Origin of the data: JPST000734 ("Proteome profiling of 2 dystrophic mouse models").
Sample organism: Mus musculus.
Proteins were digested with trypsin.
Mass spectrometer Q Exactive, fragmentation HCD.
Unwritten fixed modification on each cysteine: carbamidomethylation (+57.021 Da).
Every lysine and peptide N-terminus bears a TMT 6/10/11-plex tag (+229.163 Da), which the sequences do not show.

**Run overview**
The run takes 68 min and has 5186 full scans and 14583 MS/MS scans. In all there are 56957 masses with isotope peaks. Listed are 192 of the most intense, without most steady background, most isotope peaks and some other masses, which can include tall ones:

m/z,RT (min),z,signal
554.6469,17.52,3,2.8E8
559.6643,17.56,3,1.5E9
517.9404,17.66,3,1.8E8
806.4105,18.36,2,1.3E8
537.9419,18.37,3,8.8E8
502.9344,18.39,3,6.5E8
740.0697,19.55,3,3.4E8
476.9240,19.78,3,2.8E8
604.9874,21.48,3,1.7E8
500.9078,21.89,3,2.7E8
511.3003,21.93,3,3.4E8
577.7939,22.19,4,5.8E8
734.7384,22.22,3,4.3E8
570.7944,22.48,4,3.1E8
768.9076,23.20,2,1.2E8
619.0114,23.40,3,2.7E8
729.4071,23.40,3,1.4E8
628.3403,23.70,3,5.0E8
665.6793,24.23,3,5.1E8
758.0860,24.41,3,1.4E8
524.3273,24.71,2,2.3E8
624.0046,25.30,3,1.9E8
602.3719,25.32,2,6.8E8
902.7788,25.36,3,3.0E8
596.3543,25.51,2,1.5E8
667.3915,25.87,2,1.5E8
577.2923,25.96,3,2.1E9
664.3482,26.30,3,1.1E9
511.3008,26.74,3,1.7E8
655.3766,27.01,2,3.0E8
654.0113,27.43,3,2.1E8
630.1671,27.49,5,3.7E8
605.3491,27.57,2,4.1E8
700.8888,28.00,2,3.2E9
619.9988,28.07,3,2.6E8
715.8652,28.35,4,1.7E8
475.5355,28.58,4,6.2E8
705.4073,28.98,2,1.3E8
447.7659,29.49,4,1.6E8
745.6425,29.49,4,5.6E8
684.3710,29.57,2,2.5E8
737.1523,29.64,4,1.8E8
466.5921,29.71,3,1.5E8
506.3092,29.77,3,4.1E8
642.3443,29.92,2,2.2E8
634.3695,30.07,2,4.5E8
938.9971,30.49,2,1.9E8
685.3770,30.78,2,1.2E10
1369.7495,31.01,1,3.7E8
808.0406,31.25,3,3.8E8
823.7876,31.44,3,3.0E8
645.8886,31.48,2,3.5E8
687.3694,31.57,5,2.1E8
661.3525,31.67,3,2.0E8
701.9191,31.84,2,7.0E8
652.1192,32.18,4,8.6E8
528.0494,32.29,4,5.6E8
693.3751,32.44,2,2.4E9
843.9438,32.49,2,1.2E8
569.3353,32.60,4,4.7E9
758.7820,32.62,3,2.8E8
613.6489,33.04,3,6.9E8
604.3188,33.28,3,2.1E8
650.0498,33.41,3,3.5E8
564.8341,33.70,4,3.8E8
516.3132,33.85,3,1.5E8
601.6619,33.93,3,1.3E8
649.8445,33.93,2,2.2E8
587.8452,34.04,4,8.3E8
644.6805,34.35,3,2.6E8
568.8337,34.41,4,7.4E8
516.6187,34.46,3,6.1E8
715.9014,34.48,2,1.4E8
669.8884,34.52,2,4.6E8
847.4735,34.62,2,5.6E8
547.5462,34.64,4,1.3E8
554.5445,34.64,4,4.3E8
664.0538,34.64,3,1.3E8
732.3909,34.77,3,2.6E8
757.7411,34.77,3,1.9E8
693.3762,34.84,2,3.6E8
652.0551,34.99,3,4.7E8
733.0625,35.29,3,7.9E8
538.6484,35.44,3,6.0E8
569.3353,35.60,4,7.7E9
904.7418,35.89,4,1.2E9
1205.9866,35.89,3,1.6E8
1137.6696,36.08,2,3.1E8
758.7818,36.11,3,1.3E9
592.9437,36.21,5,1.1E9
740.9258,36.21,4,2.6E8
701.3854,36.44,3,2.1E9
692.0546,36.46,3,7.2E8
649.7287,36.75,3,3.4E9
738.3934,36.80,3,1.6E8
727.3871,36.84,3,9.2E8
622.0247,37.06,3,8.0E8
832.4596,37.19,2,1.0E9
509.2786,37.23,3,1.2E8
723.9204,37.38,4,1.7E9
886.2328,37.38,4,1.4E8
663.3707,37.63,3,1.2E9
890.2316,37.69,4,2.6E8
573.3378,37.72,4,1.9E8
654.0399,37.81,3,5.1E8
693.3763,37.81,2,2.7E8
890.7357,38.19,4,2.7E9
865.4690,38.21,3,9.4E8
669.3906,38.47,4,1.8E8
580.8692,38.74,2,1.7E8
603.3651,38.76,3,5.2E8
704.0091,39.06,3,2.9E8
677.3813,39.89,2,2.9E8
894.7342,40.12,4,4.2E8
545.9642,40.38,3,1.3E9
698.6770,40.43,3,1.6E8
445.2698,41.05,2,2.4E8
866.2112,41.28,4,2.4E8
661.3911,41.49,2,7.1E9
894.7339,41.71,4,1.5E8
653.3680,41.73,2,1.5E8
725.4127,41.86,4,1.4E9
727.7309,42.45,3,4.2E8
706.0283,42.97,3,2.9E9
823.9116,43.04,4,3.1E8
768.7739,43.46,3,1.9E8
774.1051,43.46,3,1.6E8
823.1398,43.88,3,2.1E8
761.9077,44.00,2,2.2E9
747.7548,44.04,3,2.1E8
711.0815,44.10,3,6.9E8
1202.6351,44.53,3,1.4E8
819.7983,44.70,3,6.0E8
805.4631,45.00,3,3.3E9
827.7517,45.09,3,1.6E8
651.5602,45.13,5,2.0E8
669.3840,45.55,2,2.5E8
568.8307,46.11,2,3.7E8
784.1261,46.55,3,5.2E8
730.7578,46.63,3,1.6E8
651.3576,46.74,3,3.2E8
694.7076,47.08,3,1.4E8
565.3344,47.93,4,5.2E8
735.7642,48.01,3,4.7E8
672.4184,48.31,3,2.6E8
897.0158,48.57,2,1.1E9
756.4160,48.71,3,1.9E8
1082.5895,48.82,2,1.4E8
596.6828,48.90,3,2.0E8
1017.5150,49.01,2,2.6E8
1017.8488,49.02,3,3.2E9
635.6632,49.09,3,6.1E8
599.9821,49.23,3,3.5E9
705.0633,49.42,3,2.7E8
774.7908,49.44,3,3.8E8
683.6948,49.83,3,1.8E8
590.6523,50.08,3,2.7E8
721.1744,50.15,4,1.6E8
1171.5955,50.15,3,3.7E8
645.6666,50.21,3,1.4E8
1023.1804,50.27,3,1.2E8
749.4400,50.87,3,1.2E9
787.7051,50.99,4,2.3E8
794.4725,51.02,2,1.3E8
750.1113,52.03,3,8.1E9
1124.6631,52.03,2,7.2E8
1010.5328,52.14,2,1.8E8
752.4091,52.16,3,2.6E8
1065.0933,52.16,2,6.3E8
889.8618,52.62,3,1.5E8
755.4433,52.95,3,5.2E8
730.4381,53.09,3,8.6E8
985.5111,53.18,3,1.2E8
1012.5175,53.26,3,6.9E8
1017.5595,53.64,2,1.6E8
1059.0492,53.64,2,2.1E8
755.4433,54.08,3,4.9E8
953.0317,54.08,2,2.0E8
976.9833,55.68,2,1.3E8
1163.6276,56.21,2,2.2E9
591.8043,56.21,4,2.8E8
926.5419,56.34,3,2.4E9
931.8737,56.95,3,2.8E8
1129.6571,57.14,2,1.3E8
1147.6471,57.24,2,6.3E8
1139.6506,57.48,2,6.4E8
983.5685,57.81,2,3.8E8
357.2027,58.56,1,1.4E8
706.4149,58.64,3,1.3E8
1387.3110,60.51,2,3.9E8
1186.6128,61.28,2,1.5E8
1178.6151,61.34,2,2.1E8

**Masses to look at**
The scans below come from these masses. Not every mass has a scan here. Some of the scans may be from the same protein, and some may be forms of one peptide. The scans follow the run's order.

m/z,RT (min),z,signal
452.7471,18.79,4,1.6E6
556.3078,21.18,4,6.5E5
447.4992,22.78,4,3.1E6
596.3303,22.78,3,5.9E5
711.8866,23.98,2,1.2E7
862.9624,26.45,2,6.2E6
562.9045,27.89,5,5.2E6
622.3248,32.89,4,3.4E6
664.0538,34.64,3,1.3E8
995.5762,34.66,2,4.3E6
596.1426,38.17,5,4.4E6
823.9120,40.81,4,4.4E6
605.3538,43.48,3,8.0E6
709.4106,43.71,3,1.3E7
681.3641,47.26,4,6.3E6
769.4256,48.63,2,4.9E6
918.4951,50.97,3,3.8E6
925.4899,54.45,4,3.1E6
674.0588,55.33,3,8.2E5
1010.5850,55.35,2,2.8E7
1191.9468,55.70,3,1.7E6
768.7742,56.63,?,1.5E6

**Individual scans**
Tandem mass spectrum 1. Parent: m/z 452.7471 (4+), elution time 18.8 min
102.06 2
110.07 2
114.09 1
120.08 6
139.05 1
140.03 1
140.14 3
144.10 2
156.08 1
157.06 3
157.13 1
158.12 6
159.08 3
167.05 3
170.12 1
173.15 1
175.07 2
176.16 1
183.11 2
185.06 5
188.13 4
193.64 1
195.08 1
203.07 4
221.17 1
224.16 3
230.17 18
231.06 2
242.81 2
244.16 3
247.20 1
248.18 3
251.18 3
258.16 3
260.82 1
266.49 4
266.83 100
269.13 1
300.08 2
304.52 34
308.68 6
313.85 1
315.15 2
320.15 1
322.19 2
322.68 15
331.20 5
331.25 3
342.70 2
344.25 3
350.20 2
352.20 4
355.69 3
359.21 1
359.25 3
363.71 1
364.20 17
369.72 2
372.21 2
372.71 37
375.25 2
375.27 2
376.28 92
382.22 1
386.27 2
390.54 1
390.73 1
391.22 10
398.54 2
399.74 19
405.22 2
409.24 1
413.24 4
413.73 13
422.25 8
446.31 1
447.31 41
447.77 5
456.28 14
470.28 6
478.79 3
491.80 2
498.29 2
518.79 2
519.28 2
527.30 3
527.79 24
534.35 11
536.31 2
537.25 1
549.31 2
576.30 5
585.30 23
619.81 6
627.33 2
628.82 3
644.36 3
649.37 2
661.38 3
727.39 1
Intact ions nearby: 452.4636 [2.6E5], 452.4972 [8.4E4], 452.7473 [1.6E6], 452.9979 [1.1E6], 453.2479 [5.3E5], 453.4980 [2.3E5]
Interpreted peaks: no ion series assigned
Peptide: no confident match

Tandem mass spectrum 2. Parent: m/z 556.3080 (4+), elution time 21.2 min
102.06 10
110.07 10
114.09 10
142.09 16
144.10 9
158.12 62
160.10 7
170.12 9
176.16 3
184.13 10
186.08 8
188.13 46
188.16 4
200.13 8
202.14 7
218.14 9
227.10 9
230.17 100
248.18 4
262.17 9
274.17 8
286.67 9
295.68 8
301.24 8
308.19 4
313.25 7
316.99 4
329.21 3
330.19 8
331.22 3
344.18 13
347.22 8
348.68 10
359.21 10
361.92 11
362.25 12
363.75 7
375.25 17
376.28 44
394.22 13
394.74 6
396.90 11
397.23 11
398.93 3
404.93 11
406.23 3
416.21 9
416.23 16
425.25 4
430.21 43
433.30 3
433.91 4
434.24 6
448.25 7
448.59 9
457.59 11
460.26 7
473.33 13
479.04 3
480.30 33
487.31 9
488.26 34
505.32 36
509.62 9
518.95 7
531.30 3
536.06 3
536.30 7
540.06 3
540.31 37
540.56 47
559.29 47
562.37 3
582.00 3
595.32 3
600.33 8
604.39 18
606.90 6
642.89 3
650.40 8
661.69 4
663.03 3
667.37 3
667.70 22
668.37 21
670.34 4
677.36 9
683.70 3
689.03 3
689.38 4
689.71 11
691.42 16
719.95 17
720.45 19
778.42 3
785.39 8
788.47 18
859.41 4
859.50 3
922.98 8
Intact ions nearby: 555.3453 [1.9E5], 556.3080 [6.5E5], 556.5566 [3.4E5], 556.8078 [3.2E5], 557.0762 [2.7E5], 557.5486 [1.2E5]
Interpreted peaks: [(376.28, "y1 +K"), (505.32, "y2 +E"), (604.39, "y3 +V"), (691.42, "y4 +S"), (788.47, "y5 +P"), (394.74, "y5^2"), (859.50, "y6 +A"), (416.23, "b2 +AD"), (286.67, "b3^2 +R"), (344.18, "b4^2 +D"), (859.41, "b6 +GD"), (430.21, "b6^2"), (406.23, "b7^3 +K"), (487.31, "y2-H2O"), (670.34, "b4-NH3"), (600.33, "b7-NH3^2"), (540.31, "precursor-CH4SO^4"), (102.06, "E immonium"), (230.17, "cleaved tag"), (540.56, "precursor-CH4SO^4+i")]
Peptide: ADRDGDKM(+15.99)APSVEK (confidence 99%)
Protein: Cytoplasmic dynein 1 heavy chain 1 (Dync1h1, Q9JHU4)

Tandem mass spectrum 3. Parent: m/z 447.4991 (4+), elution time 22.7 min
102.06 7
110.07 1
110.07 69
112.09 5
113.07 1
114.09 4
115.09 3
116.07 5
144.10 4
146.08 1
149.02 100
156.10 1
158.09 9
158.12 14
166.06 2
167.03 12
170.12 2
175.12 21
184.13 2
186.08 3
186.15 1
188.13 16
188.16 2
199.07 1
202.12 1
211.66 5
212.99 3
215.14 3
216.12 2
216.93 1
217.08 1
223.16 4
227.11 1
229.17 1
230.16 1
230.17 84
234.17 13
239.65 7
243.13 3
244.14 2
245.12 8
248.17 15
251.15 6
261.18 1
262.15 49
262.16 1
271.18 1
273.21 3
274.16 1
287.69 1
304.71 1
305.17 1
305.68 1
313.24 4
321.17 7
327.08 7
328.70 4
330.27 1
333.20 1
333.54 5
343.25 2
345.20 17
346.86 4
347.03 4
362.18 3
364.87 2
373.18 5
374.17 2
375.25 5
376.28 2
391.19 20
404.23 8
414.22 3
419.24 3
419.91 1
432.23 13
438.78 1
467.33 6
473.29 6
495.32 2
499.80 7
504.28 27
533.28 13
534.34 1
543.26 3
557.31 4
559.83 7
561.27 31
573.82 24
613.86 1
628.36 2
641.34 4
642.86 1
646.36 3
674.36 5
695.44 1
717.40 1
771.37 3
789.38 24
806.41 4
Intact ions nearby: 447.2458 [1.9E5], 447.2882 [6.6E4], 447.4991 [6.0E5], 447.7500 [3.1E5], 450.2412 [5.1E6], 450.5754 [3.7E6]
Interpreted peaks: [(175.12, "y1 +R"), (262.15, "y2 +S"), (391.19, "y3 +E"), (504.28, "y4 +L"), (641.34, "y5 +H"), (321.17, "y5^2"), (499.80, "y6^2 +K"), (333.54, "y6^3"), (557.31, "y7^2 +D"), (613.86, "y8^2 +L"), (345.20, "b1 +D"), (432.23, "b2 +S"), (561.27, "b3 +E"), (674.36, "b4 +L"), (789.38, "b5 +D"), (573.82, "b6^2 +K"), (158.09, "y1-NH3"), (244.14, "y2-H2O"), (245.12, "y2-NH3"), (373.18, "y3-H2O"), (374.17, "y3-NH3"), (414.22, "b2-H2O"), (543.26, "b3-H2O"), (771.37, "b5-H2O"), (404.23, "a2"), (533.28, "a3"), (646.36, "a4"), (199.07, "SE-H2O internal"), (215.14, "EL-CO internal"), (217.08, "SE internal"), (223.16, "HL-CO internal"), (243.13, "EL internal"), (251.15, "HL internal"), (467.33, "KH-CO internal"), (473.29, "DK internal"), (495.32, "KH internal"), (102.06, "E immonium"), (110.07, "H immonium"), (112.09, "R-NH3 immonium"), (230.17, "cleaved tag")]
Peptide: DSELDKHLESR (confidence 99%)
Protein: Protein phosphatase 1B (Ppm1b, P36993)

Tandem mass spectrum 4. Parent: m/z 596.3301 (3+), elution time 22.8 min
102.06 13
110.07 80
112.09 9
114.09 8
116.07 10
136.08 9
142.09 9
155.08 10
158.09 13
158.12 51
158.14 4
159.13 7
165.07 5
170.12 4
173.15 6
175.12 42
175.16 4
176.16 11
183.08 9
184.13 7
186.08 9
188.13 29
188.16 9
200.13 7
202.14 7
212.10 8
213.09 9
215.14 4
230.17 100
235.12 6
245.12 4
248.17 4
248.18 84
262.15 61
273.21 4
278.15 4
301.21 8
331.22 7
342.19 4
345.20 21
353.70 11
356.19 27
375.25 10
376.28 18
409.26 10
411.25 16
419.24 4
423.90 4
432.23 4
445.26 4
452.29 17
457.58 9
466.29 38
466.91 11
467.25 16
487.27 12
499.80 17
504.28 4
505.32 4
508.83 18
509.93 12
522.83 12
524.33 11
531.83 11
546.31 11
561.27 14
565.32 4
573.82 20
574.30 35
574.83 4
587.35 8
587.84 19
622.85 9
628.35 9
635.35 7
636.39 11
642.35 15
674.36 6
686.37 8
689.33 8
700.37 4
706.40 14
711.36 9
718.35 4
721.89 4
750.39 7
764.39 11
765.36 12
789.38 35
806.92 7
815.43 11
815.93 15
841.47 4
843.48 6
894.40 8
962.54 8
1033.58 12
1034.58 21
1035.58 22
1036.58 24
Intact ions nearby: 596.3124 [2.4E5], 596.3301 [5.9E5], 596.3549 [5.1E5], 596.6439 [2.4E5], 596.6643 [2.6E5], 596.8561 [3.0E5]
The same neutral mass as scan 3, in a different charge state and at about the same time. The peaks in common include scan 3's b3, b4, b5, b6^2, y1, y2, y4 and y6^2.
Interpreted peaks: [(175.12, "y1 +R"), (262.15, "y2 +S"), (504.28, "y4 +LE"), (499.80, "y6^2 +KH"), (721.89, "y10^2"), (345.20, "b1 +D"), (432.23, "b2 +S"), (561.27, "b3 +E"), (674.36, "b4 +L"), (789.38, "b5 +D"), (573.82, "b6^2 +K"), (642.35, "b7^2 +H"), (158.09, "y1-NH3"), (245.12, "y2-NH3"), (102.06, "E immonium"), (110.07, "H immonium"), (112.09, "R-NH3 immonium"), (230.17, "cleaved tag")]
Peptide: DSELDKHLESR (confidence 99%)
Protein: Protein phosphatase 1B (Ppm1b, P36993)

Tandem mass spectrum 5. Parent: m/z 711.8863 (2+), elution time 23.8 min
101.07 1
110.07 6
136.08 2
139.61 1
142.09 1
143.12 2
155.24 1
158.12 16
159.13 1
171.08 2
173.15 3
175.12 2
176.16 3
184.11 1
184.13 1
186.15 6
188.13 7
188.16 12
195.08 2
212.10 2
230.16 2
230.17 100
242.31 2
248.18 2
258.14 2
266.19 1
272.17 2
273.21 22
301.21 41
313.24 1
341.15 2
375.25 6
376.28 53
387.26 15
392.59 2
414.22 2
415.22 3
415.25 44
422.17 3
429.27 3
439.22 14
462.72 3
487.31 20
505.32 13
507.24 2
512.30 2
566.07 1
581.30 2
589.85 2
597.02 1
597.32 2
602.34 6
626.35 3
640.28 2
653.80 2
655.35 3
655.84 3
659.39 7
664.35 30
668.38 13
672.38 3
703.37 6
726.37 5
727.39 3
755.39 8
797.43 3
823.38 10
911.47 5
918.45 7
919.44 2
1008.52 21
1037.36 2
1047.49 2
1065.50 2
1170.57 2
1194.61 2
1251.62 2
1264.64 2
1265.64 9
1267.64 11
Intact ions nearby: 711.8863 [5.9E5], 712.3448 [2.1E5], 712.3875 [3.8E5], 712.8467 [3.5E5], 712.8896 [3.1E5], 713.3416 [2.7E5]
Interpreted peaks: [(376.28, "y1 +K"), (505.32, "y2 +E"), (668.38, "y3 +Y"), (797.43, "y4 +E"), (911.47, "y5 +N"), (1008.52, "y6 +P"), (301.21, "b1 +A"), (415.25, "b2 +N"), (512.30, "b3 +P"), (626.35, "b4 +N"), (755.39, "b5 +E"), (918.45, "b6 +Y"), (1047.49, "b7 +E"), (487.31, "y2-H2O"), (273.21, "a1"), (387.26, "a2"), (727.39, "a5"), (703.37, "precursor-NH3^2"), (184.11, "NP-CO internal"), (212.10, "NP internal"), (341.15, "PNE internal"), (136.08, "Y immonium"), (230.17, "cleaved tag")]
Peptide: ANPNEYEK (confidence 99%)
Protein: Myosin-binding protein C, slow-type (Mybpc1, A0A571BEN1)

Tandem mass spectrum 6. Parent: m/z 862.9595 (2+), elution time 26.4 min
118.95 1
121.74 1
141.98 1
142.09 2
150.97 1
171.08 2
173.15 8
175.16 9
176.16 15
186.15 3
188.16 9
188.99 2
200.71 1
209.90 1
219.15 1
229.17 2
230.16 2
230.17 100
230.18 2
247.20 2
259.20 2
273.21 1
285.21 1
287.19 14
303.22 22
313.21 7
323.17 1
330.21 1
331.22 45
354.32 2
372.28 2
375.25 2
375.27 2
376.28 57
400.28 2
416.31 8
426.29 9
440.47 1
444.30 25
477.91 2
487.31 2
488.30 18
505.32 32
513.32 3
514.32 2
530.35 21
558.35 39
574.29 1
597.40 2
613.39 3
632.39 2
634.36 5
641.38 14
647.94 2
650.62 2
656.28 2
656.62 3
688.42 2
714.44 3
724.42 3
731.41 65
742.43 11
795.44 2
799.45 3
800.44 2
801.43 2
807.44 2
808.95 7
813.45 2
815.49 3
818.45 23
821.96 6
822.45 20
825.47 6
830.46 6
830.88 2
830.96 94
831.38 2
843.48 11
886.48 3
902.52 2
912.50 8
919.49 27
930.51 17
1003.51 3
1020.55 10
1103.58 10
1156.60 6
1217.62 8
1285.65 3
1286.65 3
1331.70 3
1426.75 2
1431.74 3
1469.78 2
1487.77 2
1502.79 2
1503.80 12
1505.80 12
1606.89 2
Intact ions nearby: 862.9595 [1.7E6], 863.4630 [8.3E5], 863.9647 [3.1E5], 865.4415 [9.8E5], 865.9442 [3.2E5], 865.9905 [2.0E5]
Interpreted peaks: [(376.28, "y1 +K"), (505.32, "y2 +E"), (634.36, "y3 +E"), (731.41, "y4 +P"), (818.45, "y5 +S"), (919.49, "y6 +T"), (1020.55, "y7 +T"), (331.22, "b1 +T"), (444.30, "b2 +L"), (558.35, "b3 +N"), (487.31, "y2-H2O"), (488.30, "y2-NH3"), (800.44, "y5-H2O"), (1003.51, "y7-NH3"), (1103.58, "y8-CH4SO"), (1217.62, "y9-CH4SO"), (426.29, "b2-H2O"), (641.38, "b4-CH4SO"), (742.43, "b5-CH4SO"), (843.48, "b6-CH4SO"), (930.51, "b7-CH4SO"), (1156.60, "b9-CH4SO"), (1285.65, "b10-CH4SO"), (303.22, "a1"), (416.31, "a2"), (530.35, "a3"), (830.96, "precursor-CH4SO^2"), (230.17, "cleaved tag"), (1286.65, "b10-CH4SO+i")]
Peptide: TLNM(+15.99)TTSPEEK (confidence 99%)
Protein: GMP synthase [glutamine-hydrolyzing] (Gmps, Q3THK7)

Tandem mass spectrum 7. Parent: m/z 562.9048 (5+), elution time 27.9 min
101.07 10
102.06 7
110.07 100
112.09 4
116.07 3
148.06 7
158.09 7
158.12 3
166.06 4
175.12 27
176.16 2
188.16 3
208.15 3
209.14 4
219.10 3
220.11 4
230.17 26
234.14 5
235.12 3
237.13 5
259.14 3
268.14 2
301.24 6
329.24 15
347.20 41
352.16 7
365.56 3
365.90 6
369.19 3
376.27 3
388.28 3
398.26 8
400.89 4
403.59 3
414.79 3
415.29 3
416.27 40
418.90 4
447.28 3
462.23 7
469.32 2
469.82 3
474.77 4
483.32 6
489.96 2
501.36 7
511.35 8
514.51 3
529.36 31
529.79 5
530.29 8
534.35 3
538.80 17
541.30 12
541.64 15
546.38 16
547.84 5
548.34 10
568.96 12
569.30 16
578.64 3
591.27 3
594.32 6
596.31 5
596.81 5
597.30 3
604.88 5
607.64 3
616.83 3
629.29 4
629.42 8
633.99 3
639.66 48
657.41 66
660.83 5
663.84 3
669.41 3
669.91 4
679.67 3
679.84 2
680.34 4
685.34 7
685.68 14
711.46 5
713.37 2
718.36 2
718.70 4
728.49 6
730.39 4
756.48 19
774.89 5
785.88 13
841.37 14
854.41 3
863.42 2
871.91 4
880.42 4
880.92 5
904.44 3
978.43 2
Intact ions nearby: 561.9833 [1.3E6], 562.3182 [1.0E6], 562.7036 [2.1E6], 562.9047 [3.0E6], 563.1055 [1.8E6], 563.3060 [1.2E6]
Interpreted peaks: [(175.12, "y1 +R"), (347.20, "y3 +AT"), (462.23, "y4 +D"), (591.27, "y5 +E"), (474.77, "y6^2 +K"), (538.80, "y7^2 +Q"), (596.31, "y8^2 +D"), (660.83, "y9^2 +E"), (774.89, "y11^2 +VE"), (568.96, "y12^3 +R"), (639.66, "y14^3 +PD"), (685.34, "y15^3 +H"), (718.36, "y16^3 +V"), (329.24, "b1 +V"), (416.27, "b2 +S"), (529.36, "b3 +L"), (657.41, "b4 +Q"), (756.48, "b5 +V"), (447.28, "b6^2 +H"), (578.64, "b13^3"), (158.09, "y1-NH3"), (259.14, "y2-NH3"), (529.79, "y7-H2O^2"), (530.29, "y7-NH3^2"), (398.26, "b2-H2O"), (511.35, "b3-H2O"), (301.24, "a1"), (388.28, "a2"), (501.36, "a3"), (629.42, "a4"), (728.49, "a5"), (209.14, "VH-CO internal"), (235.12, "HP internal"), (237.13, "VH internal"), (369.19, "PDR internal"), (597.30, "PDRVE internal"), (730.39, "EDQK internal"), (101.07, "Q immonium"), (102.06, "E immonium"), (110.07, "H immonium"), (112.09, "R-NH3 immonium"), (230.17, "cleaved tag"), (569.30, "y12^3+i"), (596.81, "y8^2+i"), (685.68, "y15^3+i"), (718.70, "y16^3+i")]
Peptide: VSLQVHPDRVEEDQKEDATR selected as M+1 (confidence 99%)
Protein: DnaJ homolog subfamily C member 9 (Dnajc9, Q91WN1)

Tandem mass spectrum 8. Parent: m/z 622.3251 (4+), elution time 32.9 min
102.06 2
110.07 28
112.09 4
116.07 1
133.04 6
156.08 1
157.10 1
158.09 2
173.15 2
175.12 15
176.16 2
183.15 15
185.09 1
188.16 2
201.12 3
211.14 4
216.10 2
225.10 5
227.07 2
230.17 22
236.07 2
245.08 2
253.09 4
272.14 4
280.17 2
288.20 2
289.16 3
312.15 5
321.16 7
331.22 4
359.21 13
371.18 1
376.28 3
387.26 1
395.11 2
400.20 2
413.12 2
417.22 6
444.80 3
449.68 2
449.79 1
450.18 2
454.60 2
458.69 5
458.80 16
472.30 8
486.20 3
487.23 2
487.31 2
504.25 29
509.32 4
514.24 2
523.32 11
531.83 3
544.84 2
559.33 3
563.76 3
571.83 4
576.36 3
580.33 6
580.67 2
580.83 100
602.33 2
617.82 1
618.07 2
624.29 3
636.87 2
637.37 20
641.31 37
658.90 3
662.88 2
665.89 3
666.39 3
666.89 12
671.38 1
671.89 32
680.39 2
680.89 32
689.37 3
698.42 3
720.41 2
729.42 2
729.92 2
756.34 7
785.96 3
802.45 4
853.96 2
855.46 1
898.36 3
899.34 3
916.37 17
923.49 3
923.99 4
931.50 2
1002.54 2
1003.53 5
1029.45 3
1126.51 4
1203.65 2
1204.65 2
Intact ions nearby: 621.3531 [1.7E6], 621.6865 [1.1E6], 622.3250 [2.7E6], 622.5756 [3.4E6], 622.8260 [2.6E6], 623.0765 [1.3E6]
Interpreted peaks: [(175.12, "y1 +R"), (289.16, "y2 +N"), (417.22, "y3 +Q"), (504.25, "y4 +S"), (641.31, "y5 +H"), (321.16, "y5^2"), (756.34, "y6 +D"), (916.37, "y7 +C"), (458.69, "y7^2"), (1029.45, "y8 +I"), (1126.51, "y9 +P"), (563.76, "y9^2"), (359.21, "b1 +E"), (472.30, "b2 +L"), (559.33, "b3 +S"), (458.80, "b4^2 +K"), (523.32, "b5^2 +E"), (580.83, "b6^2 +D"), (637.37, "b7^2 +L"), (680.89, "b8^2 +S"), (729.42, "b9^2 +P"), (785.96, "b10^2 +I"), (923.49, "b12^2 +CD"), (158.09, "y1-NH3"), (272.14, "y2-NH3"), (400.20, "y3-NH3"), (487.23, "y4-NH3"), (624.29, "y5-NH3"), (312.15, "y5-H2O^2"), (898.36, "y7-H2O"), (899.34, "y7-NH3"), (449.68, "y7-H2O^2"), (450.18, "y7-NH3^2"), (449.79, "b4-H2O^2"), (571.83, "b6-H2O^2"), (671.89, "b8-H2O^2"), (720.41, "b9-H2O^2"), (331.22, "a1"), (617.82, "precursor-H2O^4"), (618.07, "precursor-NH3^4"), (157.10, "SP-CO internal"), (183.15, "PI-CO internal"), (185.09, "SP internal"), (201.12, "LS internal"), (211.14, "PI internal"), (216.10, "SQ internal"), (225.10, "HS internal"), (227.07, "ED-H2O internal"), (245.08, "ED internal"), (253.09, "DH internal"), (371.18, "PIC internal"), (413.12, "CDH internal"), (486.20, "PICD internal"), (487.31, "KE internal"), (602.33, "KED internal"), (689.37, "SKED internal"), (102.06, "E immonium"), (110.07, "H immonium"), (112.09, "R-NH3 immonium"), (133.04, "C(cam) immonium"), (230.17, "cleaved tag"), (729.92, "b9^2+i"), (923.99, "b12^2+i")]
Peptide: ELSKEDLSPICDHSQNR (confidence 99%)
Protein: Tyrosine-protein phosphatase non-receptor type 2 (Ptpn2, Q06180)

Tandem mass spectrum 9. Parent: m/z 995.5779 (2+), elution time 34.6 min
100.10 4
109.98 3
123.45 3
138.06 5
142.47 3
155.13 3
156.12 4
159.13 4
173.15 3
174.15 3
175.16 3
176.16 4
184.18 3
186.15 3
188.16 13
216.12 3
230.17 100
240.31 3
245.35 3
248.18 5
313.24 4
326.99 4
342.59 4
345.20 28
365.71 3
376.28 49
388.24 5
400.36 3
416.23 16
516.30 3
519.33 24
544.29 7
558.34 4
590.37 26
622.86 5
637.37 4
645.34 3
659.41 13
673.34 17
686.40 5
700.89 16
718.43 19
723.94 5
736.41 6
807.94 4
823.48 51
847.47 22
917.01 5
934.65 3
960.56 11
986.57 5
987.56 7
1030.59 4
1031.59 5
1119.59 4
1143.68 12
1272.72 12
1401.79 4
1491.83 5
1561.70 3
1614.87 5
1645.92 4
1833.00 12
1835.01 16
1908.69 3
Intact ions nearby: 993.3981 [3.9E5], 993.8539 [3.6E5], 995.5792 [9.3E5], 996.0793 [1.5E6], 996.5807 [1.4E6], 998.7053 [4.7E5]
Interpreted peaks: [(376.28, "y1 +K"), (519.33, "y2 +E(+14.02)"), (590.37, "y3 +A"), (718.43, "y4 +Q"), (847.47, "y5 +E"), (960.56, "y6 +L"), (659.41, "y7^2 +K"), (723.94, "y8^2 +E"), (823.48, "y10^2 +AQ"), (345.20, "b1 +D"), (416.23, "b2 +A"), (544.29, "b3 +Q"), (673.34, "b4 +E"), (1030.59, "b5 +K"), (1143.68, "b6 +L"), (1272.72, "b7 +E"), (700.89, "b8^2 +Q"), (736.41, "b9^2 +A"), (1614.87, "b10 +E(+14.02)"), (807.94, "b10^2"), (388.24, "a2"), (516.30, "a3"), (645.34, "a4"), (986.57, "precursor-H2O^2"), (686.40, "AQEK internal"), (230.17, "cleaved tag"), (1031.59, "b5+i")]
Peptide: DAQEKLEQAE(+14.02)K (confidence 90%)
Protein: Tropomyosin beta chain (Tpm2, P58774)

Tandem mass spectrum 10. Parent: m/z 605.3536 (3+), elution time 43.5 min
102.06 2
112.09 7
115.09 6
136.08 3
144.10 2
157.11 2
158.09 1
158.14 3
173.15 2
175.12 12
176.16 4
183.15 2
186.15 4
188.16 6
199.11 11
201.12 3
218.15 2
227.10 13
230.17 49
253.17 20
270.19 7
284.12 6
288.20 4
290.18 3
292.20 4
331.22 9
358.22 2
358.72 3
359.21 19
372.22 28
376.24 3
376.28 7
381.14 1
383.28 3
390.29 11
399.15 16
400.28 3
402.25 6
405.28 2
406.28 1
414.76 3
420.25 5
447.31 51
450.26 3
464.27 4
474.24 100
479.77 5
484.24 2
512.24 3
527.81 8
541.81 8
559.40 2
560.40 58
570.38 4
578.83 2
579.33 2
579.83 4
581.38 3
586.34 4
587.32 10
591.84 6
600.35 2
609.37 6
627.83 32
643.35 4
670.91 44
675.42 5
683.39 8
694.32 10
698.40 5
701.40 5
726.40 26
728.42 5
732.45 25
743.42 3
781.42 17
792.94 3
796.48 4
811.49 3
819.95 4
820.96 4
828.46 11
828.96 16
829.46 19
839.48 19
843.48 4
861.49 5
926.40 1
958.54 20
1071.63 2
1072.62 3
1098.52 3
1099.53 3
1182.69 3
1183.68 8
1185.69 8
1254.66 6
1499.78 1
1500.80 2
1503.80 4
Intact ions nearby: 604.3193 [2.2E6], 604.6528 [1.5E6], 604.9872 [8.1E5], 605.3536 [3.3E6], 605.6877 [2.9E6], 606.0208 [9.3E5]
Interpreted peaks: no ion series assigned
Peptide: unassigned

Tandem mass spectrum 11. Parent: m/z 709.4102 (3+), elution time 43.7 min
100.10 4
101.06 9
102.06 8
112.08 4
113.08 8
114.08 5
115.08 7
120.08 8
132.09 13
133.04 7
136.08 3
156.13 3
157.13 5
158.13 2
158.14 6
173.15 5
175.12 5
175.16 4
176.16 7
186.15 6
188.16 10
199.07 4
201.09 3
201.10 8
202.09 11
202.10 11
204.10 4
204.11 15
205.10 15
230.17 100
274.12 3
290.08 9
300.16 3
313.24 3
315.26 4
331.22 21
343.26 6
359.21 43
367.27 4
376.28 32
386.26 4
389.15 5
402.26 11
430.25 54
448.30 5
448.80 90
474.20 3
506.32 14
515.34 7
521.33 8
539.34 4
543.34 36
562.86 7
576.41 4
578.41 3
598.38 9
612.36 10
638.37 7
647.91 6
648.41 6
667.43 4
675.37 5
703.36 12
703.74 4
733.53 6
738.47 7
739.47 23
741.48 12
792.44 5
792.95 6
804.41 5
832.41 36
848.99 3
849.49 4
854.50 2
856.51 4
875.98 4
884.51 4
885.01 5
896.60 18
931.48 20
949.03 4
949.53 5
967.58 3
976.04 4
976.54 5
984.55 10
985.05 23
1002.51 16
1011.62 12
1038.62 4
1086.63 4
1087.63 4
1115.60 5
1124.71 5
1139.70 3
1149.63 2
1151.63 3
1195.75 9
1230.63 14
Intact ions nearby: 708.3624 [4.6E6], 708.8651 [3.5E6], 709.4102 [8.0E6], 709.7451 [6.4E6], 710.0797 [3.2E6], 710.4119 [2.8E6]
Interpreted peaks: [(376.28, "y1 +K"), (733.53, "y2 +K"), (367.27, "y2^2"), (896.60, "y3 +Y"), (448.80, "y3^2"), (1011.62, "y4 +D"), (506.32, "y4^2"), (1124.71, "y5 +L"), (562.86, "y5^2"), (1195.75, "y6 +A"), (598.38, "y6^2"), (647.91, "y7^2 +V"), (792.44, "y9^2 +CE"), (848.99, "y10^2 +I"), (884.51, "y11^2 +A"), (359.21, "b1 +E"), (430.25, "b2 +A"), (543.34, "b3 +I"), (703.36, "b4 +C"), (832.41, "b5 +E"), (931.48, "b6 +V"), (1002.51, "b7 +A"), (1115.60, "b8 +L"), (1230.63, "b9 +D"), (875.98, "b11^2 +YK"), (331.22, "a1"), (402.26, "a2"), (515.34, "a3"), (675.37, "a4"), (804.41, "a5"), (703.74, "precursor-NH3^3"), (274.12, "IC internal"), (290.08, "CE internal"), (300.16, "EVA internal"), (389.15, "CEV internal"), (474.20, "AICE internal"), (521.33, "YK internal"), (102.06, "E immonium"), (133.04, "C(cam) immonium"), (136.08, "Y immonium"), (230.17, "cleaved tag"), (648.41, "y7^2+i"), (792.95, "y9^2+i"), (849.49, "y10^2+i"), (885.01, "y11^2+i")]
Peptide: EAICEVALDYKK (confidence 99%)
Protein: Spectrin beta chain, non-erythrocytic 1 (Sptbn1, Q62261)

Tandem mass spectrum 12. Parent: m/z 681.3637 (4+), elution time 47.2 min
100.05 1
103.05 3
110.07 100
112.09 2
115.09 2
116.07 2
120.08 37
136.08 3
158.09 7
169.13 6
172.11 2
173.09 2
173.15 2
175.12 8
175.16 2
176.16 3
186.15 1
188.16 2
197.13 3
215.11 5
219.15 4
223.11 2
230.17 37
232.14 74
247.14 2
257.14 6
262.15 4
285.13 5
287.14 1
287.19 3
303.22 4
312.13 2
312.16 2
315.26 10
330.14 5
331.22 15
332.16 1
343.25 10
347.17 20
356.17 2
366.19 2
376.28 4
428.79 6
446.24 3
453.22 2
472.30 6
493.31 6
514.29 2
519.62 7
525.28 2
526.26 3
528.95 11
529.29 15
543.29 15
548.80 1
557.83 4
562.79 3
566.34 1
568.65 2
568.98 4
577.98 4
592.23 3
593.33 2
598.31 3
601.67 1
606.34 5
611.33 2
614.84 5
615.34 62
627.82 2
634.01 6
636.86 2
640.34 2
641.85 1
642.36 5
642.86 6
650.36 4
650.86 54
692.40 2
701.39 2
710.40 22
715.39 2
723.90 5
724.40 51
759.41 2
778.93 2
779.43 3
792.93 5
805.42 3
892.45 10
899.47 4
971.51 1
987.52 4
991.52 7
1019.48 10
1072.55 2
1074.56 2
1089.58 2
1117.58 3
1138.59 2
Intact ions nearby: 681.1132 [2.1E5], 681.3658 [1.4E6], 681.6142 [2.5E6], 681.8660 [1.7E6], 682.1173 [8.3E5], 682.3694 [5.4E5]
Interpreted peaks: [(175.12, "y1 +R"), (232.14, "y2 +G"), (347.17, "y3 +N(+0.98)"), (446.24, "y4 +V"), (543.29, "y5 +P"), (642.36, "y6 +V"), (805.42, "y7 +Y"), (892.45, "y8 +S"), (991.52, "y9 +V"), (1138.59, "y10 +F"), (331.22, "b1 +T"), (428.79, "b4^2 +PAK"), (493.31, "b5^2 +E"), (557.83, "b6^2 +E"), (615.34, "b7^2 +D"), (650.86, "b8^2 +A"), (724.40, "b9^2 +F"), (792.93, "b10^2 +H"), (528.95, "b10^3"), (577.98, "b11^3 +F"), (158.09, "y1-NH3"), (215.11, "y2-NH3"), (330.14, "y3-NH3"), (526.26, "y5-NH3"), (606.34, "b7-H2O^2"), (641.85, "b8-H2O^2"), (715.39, "b9-H2O^2"), (303.22, "a1"), (169.13, "VP-CO internal"), (197.13, "VP internal"), (219.15, "FV-CO internal"), (247.14, "FV internal"), (257.14, "FH-CO internal"), (285.13, "FH internal"), (312.16, "PVN(+0.98) internal"), (356.17, "AFH internal"), (899.47, "PAKEED internal"), (110.07, "H immonium"), (112.09, "R-NH3 immonium"), (120.08, "F immonium"), (136.08, "Y immonium"), (230.17, "cleaved tag"), (529.29, "b10^3+i")]
Peptide: TPAKEEDAFHFVSYVPVN(+0.98)GR (confidence 99%)
Protein: Ubiquitin carboxyl-terminal hydrolase isozyme L5 (Uchl5, Q9WUP7)

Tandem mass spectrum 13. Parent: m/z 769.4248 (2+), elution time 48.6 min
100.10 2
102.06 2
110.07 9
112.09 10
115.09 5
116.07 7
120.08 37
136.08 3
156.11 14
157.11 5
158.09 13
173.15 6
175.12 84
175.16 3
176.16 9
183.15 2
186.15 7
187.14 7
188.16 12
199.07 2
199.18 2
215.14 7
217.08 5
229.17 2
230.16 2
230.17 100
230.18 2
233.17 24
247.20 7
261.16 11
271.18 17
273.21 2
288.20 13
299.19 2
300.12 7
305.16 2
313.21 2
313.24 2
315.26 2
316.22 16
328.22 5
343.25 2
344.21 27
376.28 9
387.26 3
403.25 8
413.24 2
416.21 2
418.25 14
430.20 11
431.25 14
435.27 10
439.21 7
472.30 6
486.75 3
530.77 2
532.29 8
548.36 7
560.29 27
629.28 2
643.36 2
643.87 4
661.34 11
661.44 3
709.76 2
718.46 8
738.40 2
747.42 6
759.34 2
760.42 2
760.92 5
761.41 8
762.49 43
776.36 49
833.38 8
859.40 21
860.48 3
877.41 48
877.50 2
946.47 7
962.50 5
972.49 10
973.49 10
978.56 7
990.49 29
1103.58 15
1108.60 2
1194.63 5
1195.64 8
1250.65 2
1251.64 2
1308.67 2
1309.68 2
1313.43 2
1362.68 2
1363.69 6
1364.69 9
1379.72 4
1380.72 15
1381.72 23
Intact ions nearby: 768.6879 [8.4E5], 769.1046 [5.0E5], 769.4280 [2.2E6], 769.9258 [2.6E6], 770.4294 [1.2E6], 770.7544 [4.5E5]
Interpreted peaks: [(175.12, "y1 +R"), (288.20, "y2 +I"), (435.27, "y3 +F"), (548.36, "y4 +I"), (661.44, "y5 +I"), (762.49, "y6 +T"), (978.56, "y8 +TD"), (1194.63, "y10 +SE"), (344.21, "b1 +N"), (431.25, "b2 +S"), (560.29, "b3 +E"), (661.34, "b4 +T"), (776.36, "b5 +D"), (877.41, "b6 +T"), (990.49, "b7 +I"), (1103.58, "b8 +I"), (1250.65, "b9 +F"), (157.11, "y1-H2O"), (158.09, "y1-NH3"), (271.18, "y2-NH3"), (418.25, "y3-NH3"), (413.24, "b2-H2O"), (759.34, "b5-NH3"), (859.40, "b6-H2O"), (972.49, "b7-H2O"), (316.22, "a1"), (403.25, "a2"), (532.29, "a3"), (962.50, "a7"), (760.42, "precursor-H2O^2"), (760.92, "precursor-NH3^2"), (187.14, "TI-CO internal"), (199.07, "SE-H2O internal"), (215.14, "TI internal"), (217.08, "SE internal"), (233.17, "IF-CO internal"), (261.16, "IF internal"), (328.22, "TII internal"), (102.06, "E immonium"), (112.09, "R-NH3 immonium"), (120.08, "F immonium"), (230.17, "cleaved tag"), (761.41, "precursor-NH3^2+i"), (973.49, "b7-H2O+i"), (1251.64, "b9+i")]
Peptide: NSETDTIIFIR (confidence 99%)
Protein: Myosin-binding protein C, slow-type (Mybpc1, A0A571BEN1)

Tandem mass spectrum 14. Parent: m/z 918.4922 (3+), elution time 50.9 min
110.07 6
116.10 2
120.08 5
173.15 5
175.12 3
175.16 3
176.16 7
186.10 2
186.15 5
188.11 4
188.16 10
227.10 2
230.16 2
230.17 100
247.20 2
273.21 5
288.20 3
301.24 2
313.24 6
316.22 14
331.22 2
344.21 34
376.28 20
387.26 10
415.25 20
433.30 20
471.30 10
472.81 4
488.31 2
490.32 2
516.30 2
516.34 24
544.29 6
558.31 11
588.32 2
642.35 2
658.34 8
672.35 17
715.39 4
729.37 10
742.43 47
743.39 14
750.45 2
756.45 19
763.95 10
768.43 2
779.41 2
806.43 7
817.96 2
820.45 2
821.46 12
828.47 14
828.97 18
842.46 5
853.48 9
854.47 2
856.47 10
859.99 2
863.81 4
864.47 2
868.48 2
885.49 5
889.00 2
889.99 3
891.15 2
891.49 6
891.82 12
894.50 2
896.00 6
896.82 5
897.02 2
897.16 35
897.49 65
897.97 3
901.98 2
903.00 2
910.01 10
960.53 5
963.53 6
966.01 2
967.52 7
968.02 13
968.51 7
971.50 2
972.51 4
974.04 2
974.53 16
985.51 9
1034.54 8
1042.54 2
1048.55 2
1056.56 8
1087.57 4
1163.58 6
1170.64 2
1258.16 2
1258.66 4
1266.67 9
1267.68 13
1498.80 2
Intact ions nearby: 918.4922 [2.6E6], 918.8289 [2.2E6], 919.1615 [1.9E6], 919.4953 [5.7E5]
Interpreted peaks: [(376.28, "y1 +K"), (433.30, "y2 +G"), (806.43, "y5 +PEM(+15.99)"), (344.21, "b1 +N"), (415.25, "b2 +A"), (558.31, "b3 +E(+14.02)"), (672.35, "b4 +N"), (743.39, "b5 +A"), (856.47, "b6 +I"), (985.51, "b7 +E"), (1056.56, "b8 +A"), (763.95, "b10^2 +LK"), (828.47, "b11^2 +E"), (910.01, "b12^2 +Y"), (974.53, "b13^2 +E"), (1087.57, "b15^2 +PE"), (516.34, "y3-CH4SO"), (742.43, "y5-CH4SO"), (1034.54, "y7-CH4SO"), (1163.58, "y8-CH4SO"), (966.01, "b13-NH3^2"), (316.22, "a1"), (387.26, "a2"), (715.39, "a5"), (897.16, "precursor-CH4SO^3"), (779.41, "KEYE internal"), (230.17, "cleaved tag"), (828.97, "b11^2+i"), (897.49, "precursor-CH4SO^3+i")]
Peptide: NAE(+14.02)NAIEALKEYEPEM(+15.99)GK (confidence 70%); NAENAIE(+14.02)ALKEYEPEM(+15.99)GK (confidence 10%)
Protein: Sarcoplasmic/endoplasmic reticulum calcium ATPase 1 (Atp2a1, Q8R429) (or a close relative)

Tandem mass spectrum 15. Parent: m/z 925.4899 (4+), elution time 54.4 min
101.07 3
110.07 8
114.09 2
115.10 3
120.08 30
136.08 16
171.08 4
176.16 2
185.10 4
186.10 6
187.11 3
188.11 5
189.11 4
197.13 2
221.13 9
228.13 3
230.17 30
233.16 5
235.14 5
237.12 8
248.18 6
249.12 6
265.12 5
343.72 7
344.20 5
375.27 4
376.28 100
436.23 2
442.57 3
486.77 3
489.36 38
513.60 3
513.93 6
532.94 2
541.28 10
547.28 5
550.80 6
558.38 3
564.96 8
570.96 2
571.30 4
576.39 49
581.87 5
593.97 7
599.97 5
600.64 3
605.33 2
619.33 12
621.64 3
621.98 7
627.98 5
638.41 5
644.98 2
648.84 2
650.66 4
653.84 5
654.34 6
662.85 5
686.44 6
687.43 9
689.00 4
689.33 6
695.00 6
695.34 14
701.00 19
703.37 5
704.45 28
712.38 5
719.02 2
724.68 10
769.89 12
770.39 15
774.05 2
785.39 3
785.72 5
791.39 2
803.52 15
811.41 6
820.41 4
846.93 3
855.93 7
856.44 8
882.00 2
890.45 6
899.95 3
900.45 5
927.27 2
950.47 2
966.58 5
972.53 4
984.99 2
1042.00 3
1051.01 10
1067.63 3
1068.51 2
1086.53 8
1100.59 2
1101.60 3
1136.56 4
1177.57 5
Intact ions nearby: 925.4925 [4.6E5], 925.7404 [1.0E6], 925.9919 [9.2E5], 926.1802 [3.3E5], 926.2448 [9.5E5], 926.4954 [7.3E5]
Interpreted peaks: [(376.28, "y1 +K"), (489.36, "y2 +L"), (576.39, "y3 +S"), (704.45, "y4 +Q"), (803.52, "y5 +V"), (966.58, "y6 +Y"), (1067.63, "y7 +T"), (972.53, "b6"), (486.77, "b6^2"), (1100.59, "b7 +Q"), (550.80, "b7^2"), (619.33, "b8^2 +H"), (662.85, "b9^2 +S"), (712.38, "b10^2 +V"), (769.89, "b11^2 +D"), (513.60, "b11^3"), (820.41, "b12^2 +T"), (547.28, "b12^3"), (855.93, "b13^2 +A"), (570.96, "b13^3"), (599.97, "b14^3 +S"), (1051.01, "b17^2 +TSD"), (701.00, "b17^3"), (1086.53, "b18^2 +A"), (724.68, "b18^3"), (791.39, "b20^3 +VT"), (558.38, "y3-H2O"), (686.44, "y4-H2O"), (687.43, "y4-NH3"), (343.72, "y4-H2O^2"), (653.84, "b9-H2O^2"), (654.34, "b9-NH3^2"), (703.37, "b10-H2O^2"), (811.41, "b12-H2O^2"), (846.93, "b13-H2O^2"), (890.45, "b14-H2O^2"), (984.99, "b16-NH3^2"), (1042.00, "b17-H2O^2"), (1177.57, "b20-H2O^2"), (187.11, "SV internal"), (221.13, "TF-CO internal"), (228.13, "VQ internal"), (237.12, "TY-CO internal"), (249.12, "TF internal"), (265.12, "TY internal"), (101.07, "Q immonium"), (110.07, "H immonium"), (120.08, "F immonium"), (136.08, "Y immonium"), (230.17, "cleaved tag"), (770.39, "b11^2+i"), (856.44, "b13^2+i")]
Peptide: SRQELEQHSVDTASTSDAVTFITYVQSLK (confidence 99%)
Protein: Cytoplasmic dynein 1 heavy chain 1 (Dync1h1, Q9JHU4)

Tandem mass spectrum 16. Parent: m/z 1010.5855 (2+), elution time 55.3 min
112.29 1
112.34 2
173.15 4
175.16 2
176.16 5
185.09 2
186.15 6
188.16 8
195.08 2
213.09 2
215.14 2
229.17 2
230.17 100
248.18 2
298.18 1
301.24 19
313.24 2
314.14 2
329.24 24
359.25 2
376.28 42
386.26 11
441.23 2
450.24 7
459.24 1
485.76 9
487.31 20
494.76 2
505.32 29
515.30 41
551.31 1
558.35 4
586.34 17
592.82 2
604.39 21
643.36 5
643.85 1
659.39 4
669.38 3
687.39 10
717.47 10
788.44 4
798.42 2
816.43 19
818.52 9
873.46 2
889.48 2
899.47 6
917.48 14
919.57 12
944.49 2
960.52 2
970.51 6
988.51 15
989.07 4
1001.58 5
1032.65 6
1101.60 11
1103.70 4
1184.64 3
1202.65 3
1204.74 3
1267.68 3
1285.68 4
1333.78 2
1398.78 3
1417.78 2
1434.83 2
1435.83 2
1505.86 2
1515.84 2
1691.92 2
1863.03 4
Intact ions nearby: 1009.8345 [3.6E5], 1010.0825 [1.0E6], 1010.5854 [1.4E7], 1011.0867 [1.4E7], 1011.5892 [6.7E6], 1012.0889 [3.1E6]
Interpreted peaks: [(376.28, "y1 +K"), (505.32, "y2 +E"), (604.39, "y3 +V"), (717.47, "y4 +L"), (818.52, "y5 +T"), (919.57, "y6 +T"), (1032.65, "y7 +L"), (1103.70, "y8 +A"), (1204.74, "y9 +T"), (1333.78, "y10 +E"), (1434.83, "y11 +T"), (1505.86, "y12 +A"), (1691.92, "y14 +GE"), (329.24, "b1 +V"), (386.26, "b2 +G"), (515.30, "b3 +E"), (586.34, "b4 +A"), (687.39, "b5 +T"), (816.43, "b6 +E"), (917.48, "b7 +T"), (988.51, "b8 +A"), (1101.60, "b9 +L"), (1202.65, "b10 +T"), (1515.84, "b13 +TLV"), (359.25, "y1-NH3"), (669.38, "b5-H2O"), (798.42, "b6-H2O"), (899.47, "b7-H2O"), (970.51, "b8-H2O"), (1184.64, "b10-H2O"), (1285.68, "b11-H2O"), (1398.78, "b12-H2O"), (301.24, "a1"), (487.31, "a3"), (558.35, "a4"), (659.39, "a5"), (788.44, "a6"), (889.48, "a7"), (960.52, "a8"), (1001.58, "precursor-H2O^2"), (215.14, "LT internal"), (230.17, "cleaved tag"), (1435.83, "y11+i")]
Peptide: VGEATETALTTLVEK (confidence 99%)
Protein: Sarcoplasmic/endoplasmic reticulum calcium ATPase 1 (Atp2a1, Q8R429)

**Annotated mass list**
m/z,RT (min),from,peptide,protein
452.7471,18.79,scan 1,not assigned,-
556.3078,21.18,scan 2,ADRDGDKM(+15.99)APSVEK,Dync1h1
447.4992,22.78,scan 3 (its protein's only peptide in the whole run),DSELDKHLESR,Ppm1b (rests on one peptide)
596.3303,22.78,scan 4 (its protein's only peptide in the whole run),DSELDKHLESR,Ppm1b (rests on one peptide)
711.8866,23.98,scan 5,ANPNEYEK,Mybpc1
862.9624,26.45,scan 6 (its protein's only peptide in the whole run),TLNM(+15.99)TTSPEEK,Gmps (rests on one peptide)
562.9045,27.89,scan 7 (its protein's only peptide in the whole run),VSLQVHPDRVEEDQKEDATR selected as M+1,Dnajc9 (rests on one peptide)
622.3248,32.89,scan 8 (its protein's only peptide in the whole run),ELSKEDLSPICDHSQNR,Ptpn2 (rests on one peptide)
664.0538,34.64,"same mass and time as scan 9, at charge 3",DAQEKLEQAE(+14.02)K,Tpm2
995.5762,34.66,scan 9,DAQEKLEQAE(+14.02)K,Tpm2
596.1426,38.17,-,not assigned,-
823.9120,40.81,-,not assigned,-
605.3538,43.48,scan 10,not assigned,-
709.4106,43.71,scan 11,EAICEVALDYKK,Sptbn1
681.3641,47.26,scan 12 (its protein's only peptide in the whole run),TPAKEEDAFHFVSYVPVN(+0.98)GR,Uchl5 (rests on one peptide)
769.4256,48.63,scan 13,NSETDTIIFIR,Mybpc1
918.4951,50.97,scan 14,NAE(+14.02)NAIEALKEYEPEM(+15.99)GK (site uncertain),Atp2a1 (or a close relative)
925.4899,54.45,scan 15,SRQELEQHSVDTASTSDAVTFITYVQSLK,Dync1h1
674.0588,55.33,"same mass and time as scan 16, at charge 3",VGEATETALTTLVEK,Atp2a1
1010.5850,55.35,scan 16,VGEATETALTTLVEK,Atp2a1
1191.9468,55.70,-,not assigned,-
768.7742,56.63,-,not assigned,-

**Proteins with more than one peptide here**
- Scans 2 and 15: 2 peptides of Cytoplasmic dynein 1 heavy chain 1 (Dync1h1, Q9JHU4). These scans cover residues 169-182 and 1147-1175 of its 4644 residues.
- Scans 5 and 13: 2 peptides of Myosin-binding protein C, slow-type (Mybpc1, A0A571BEN1). These scans cover residues 204-211 and 858-868 of its 1139 residues.
- Scans 14 and 16: 2 peptides of Sarcoplasmic/endoplasmic reticulum calcium ATPase 1 (Atp2a1, Q8R429). These scans cover residues 111-128 and 437-451 of its 994 residues. 1 of the peptides could also come from a close relative.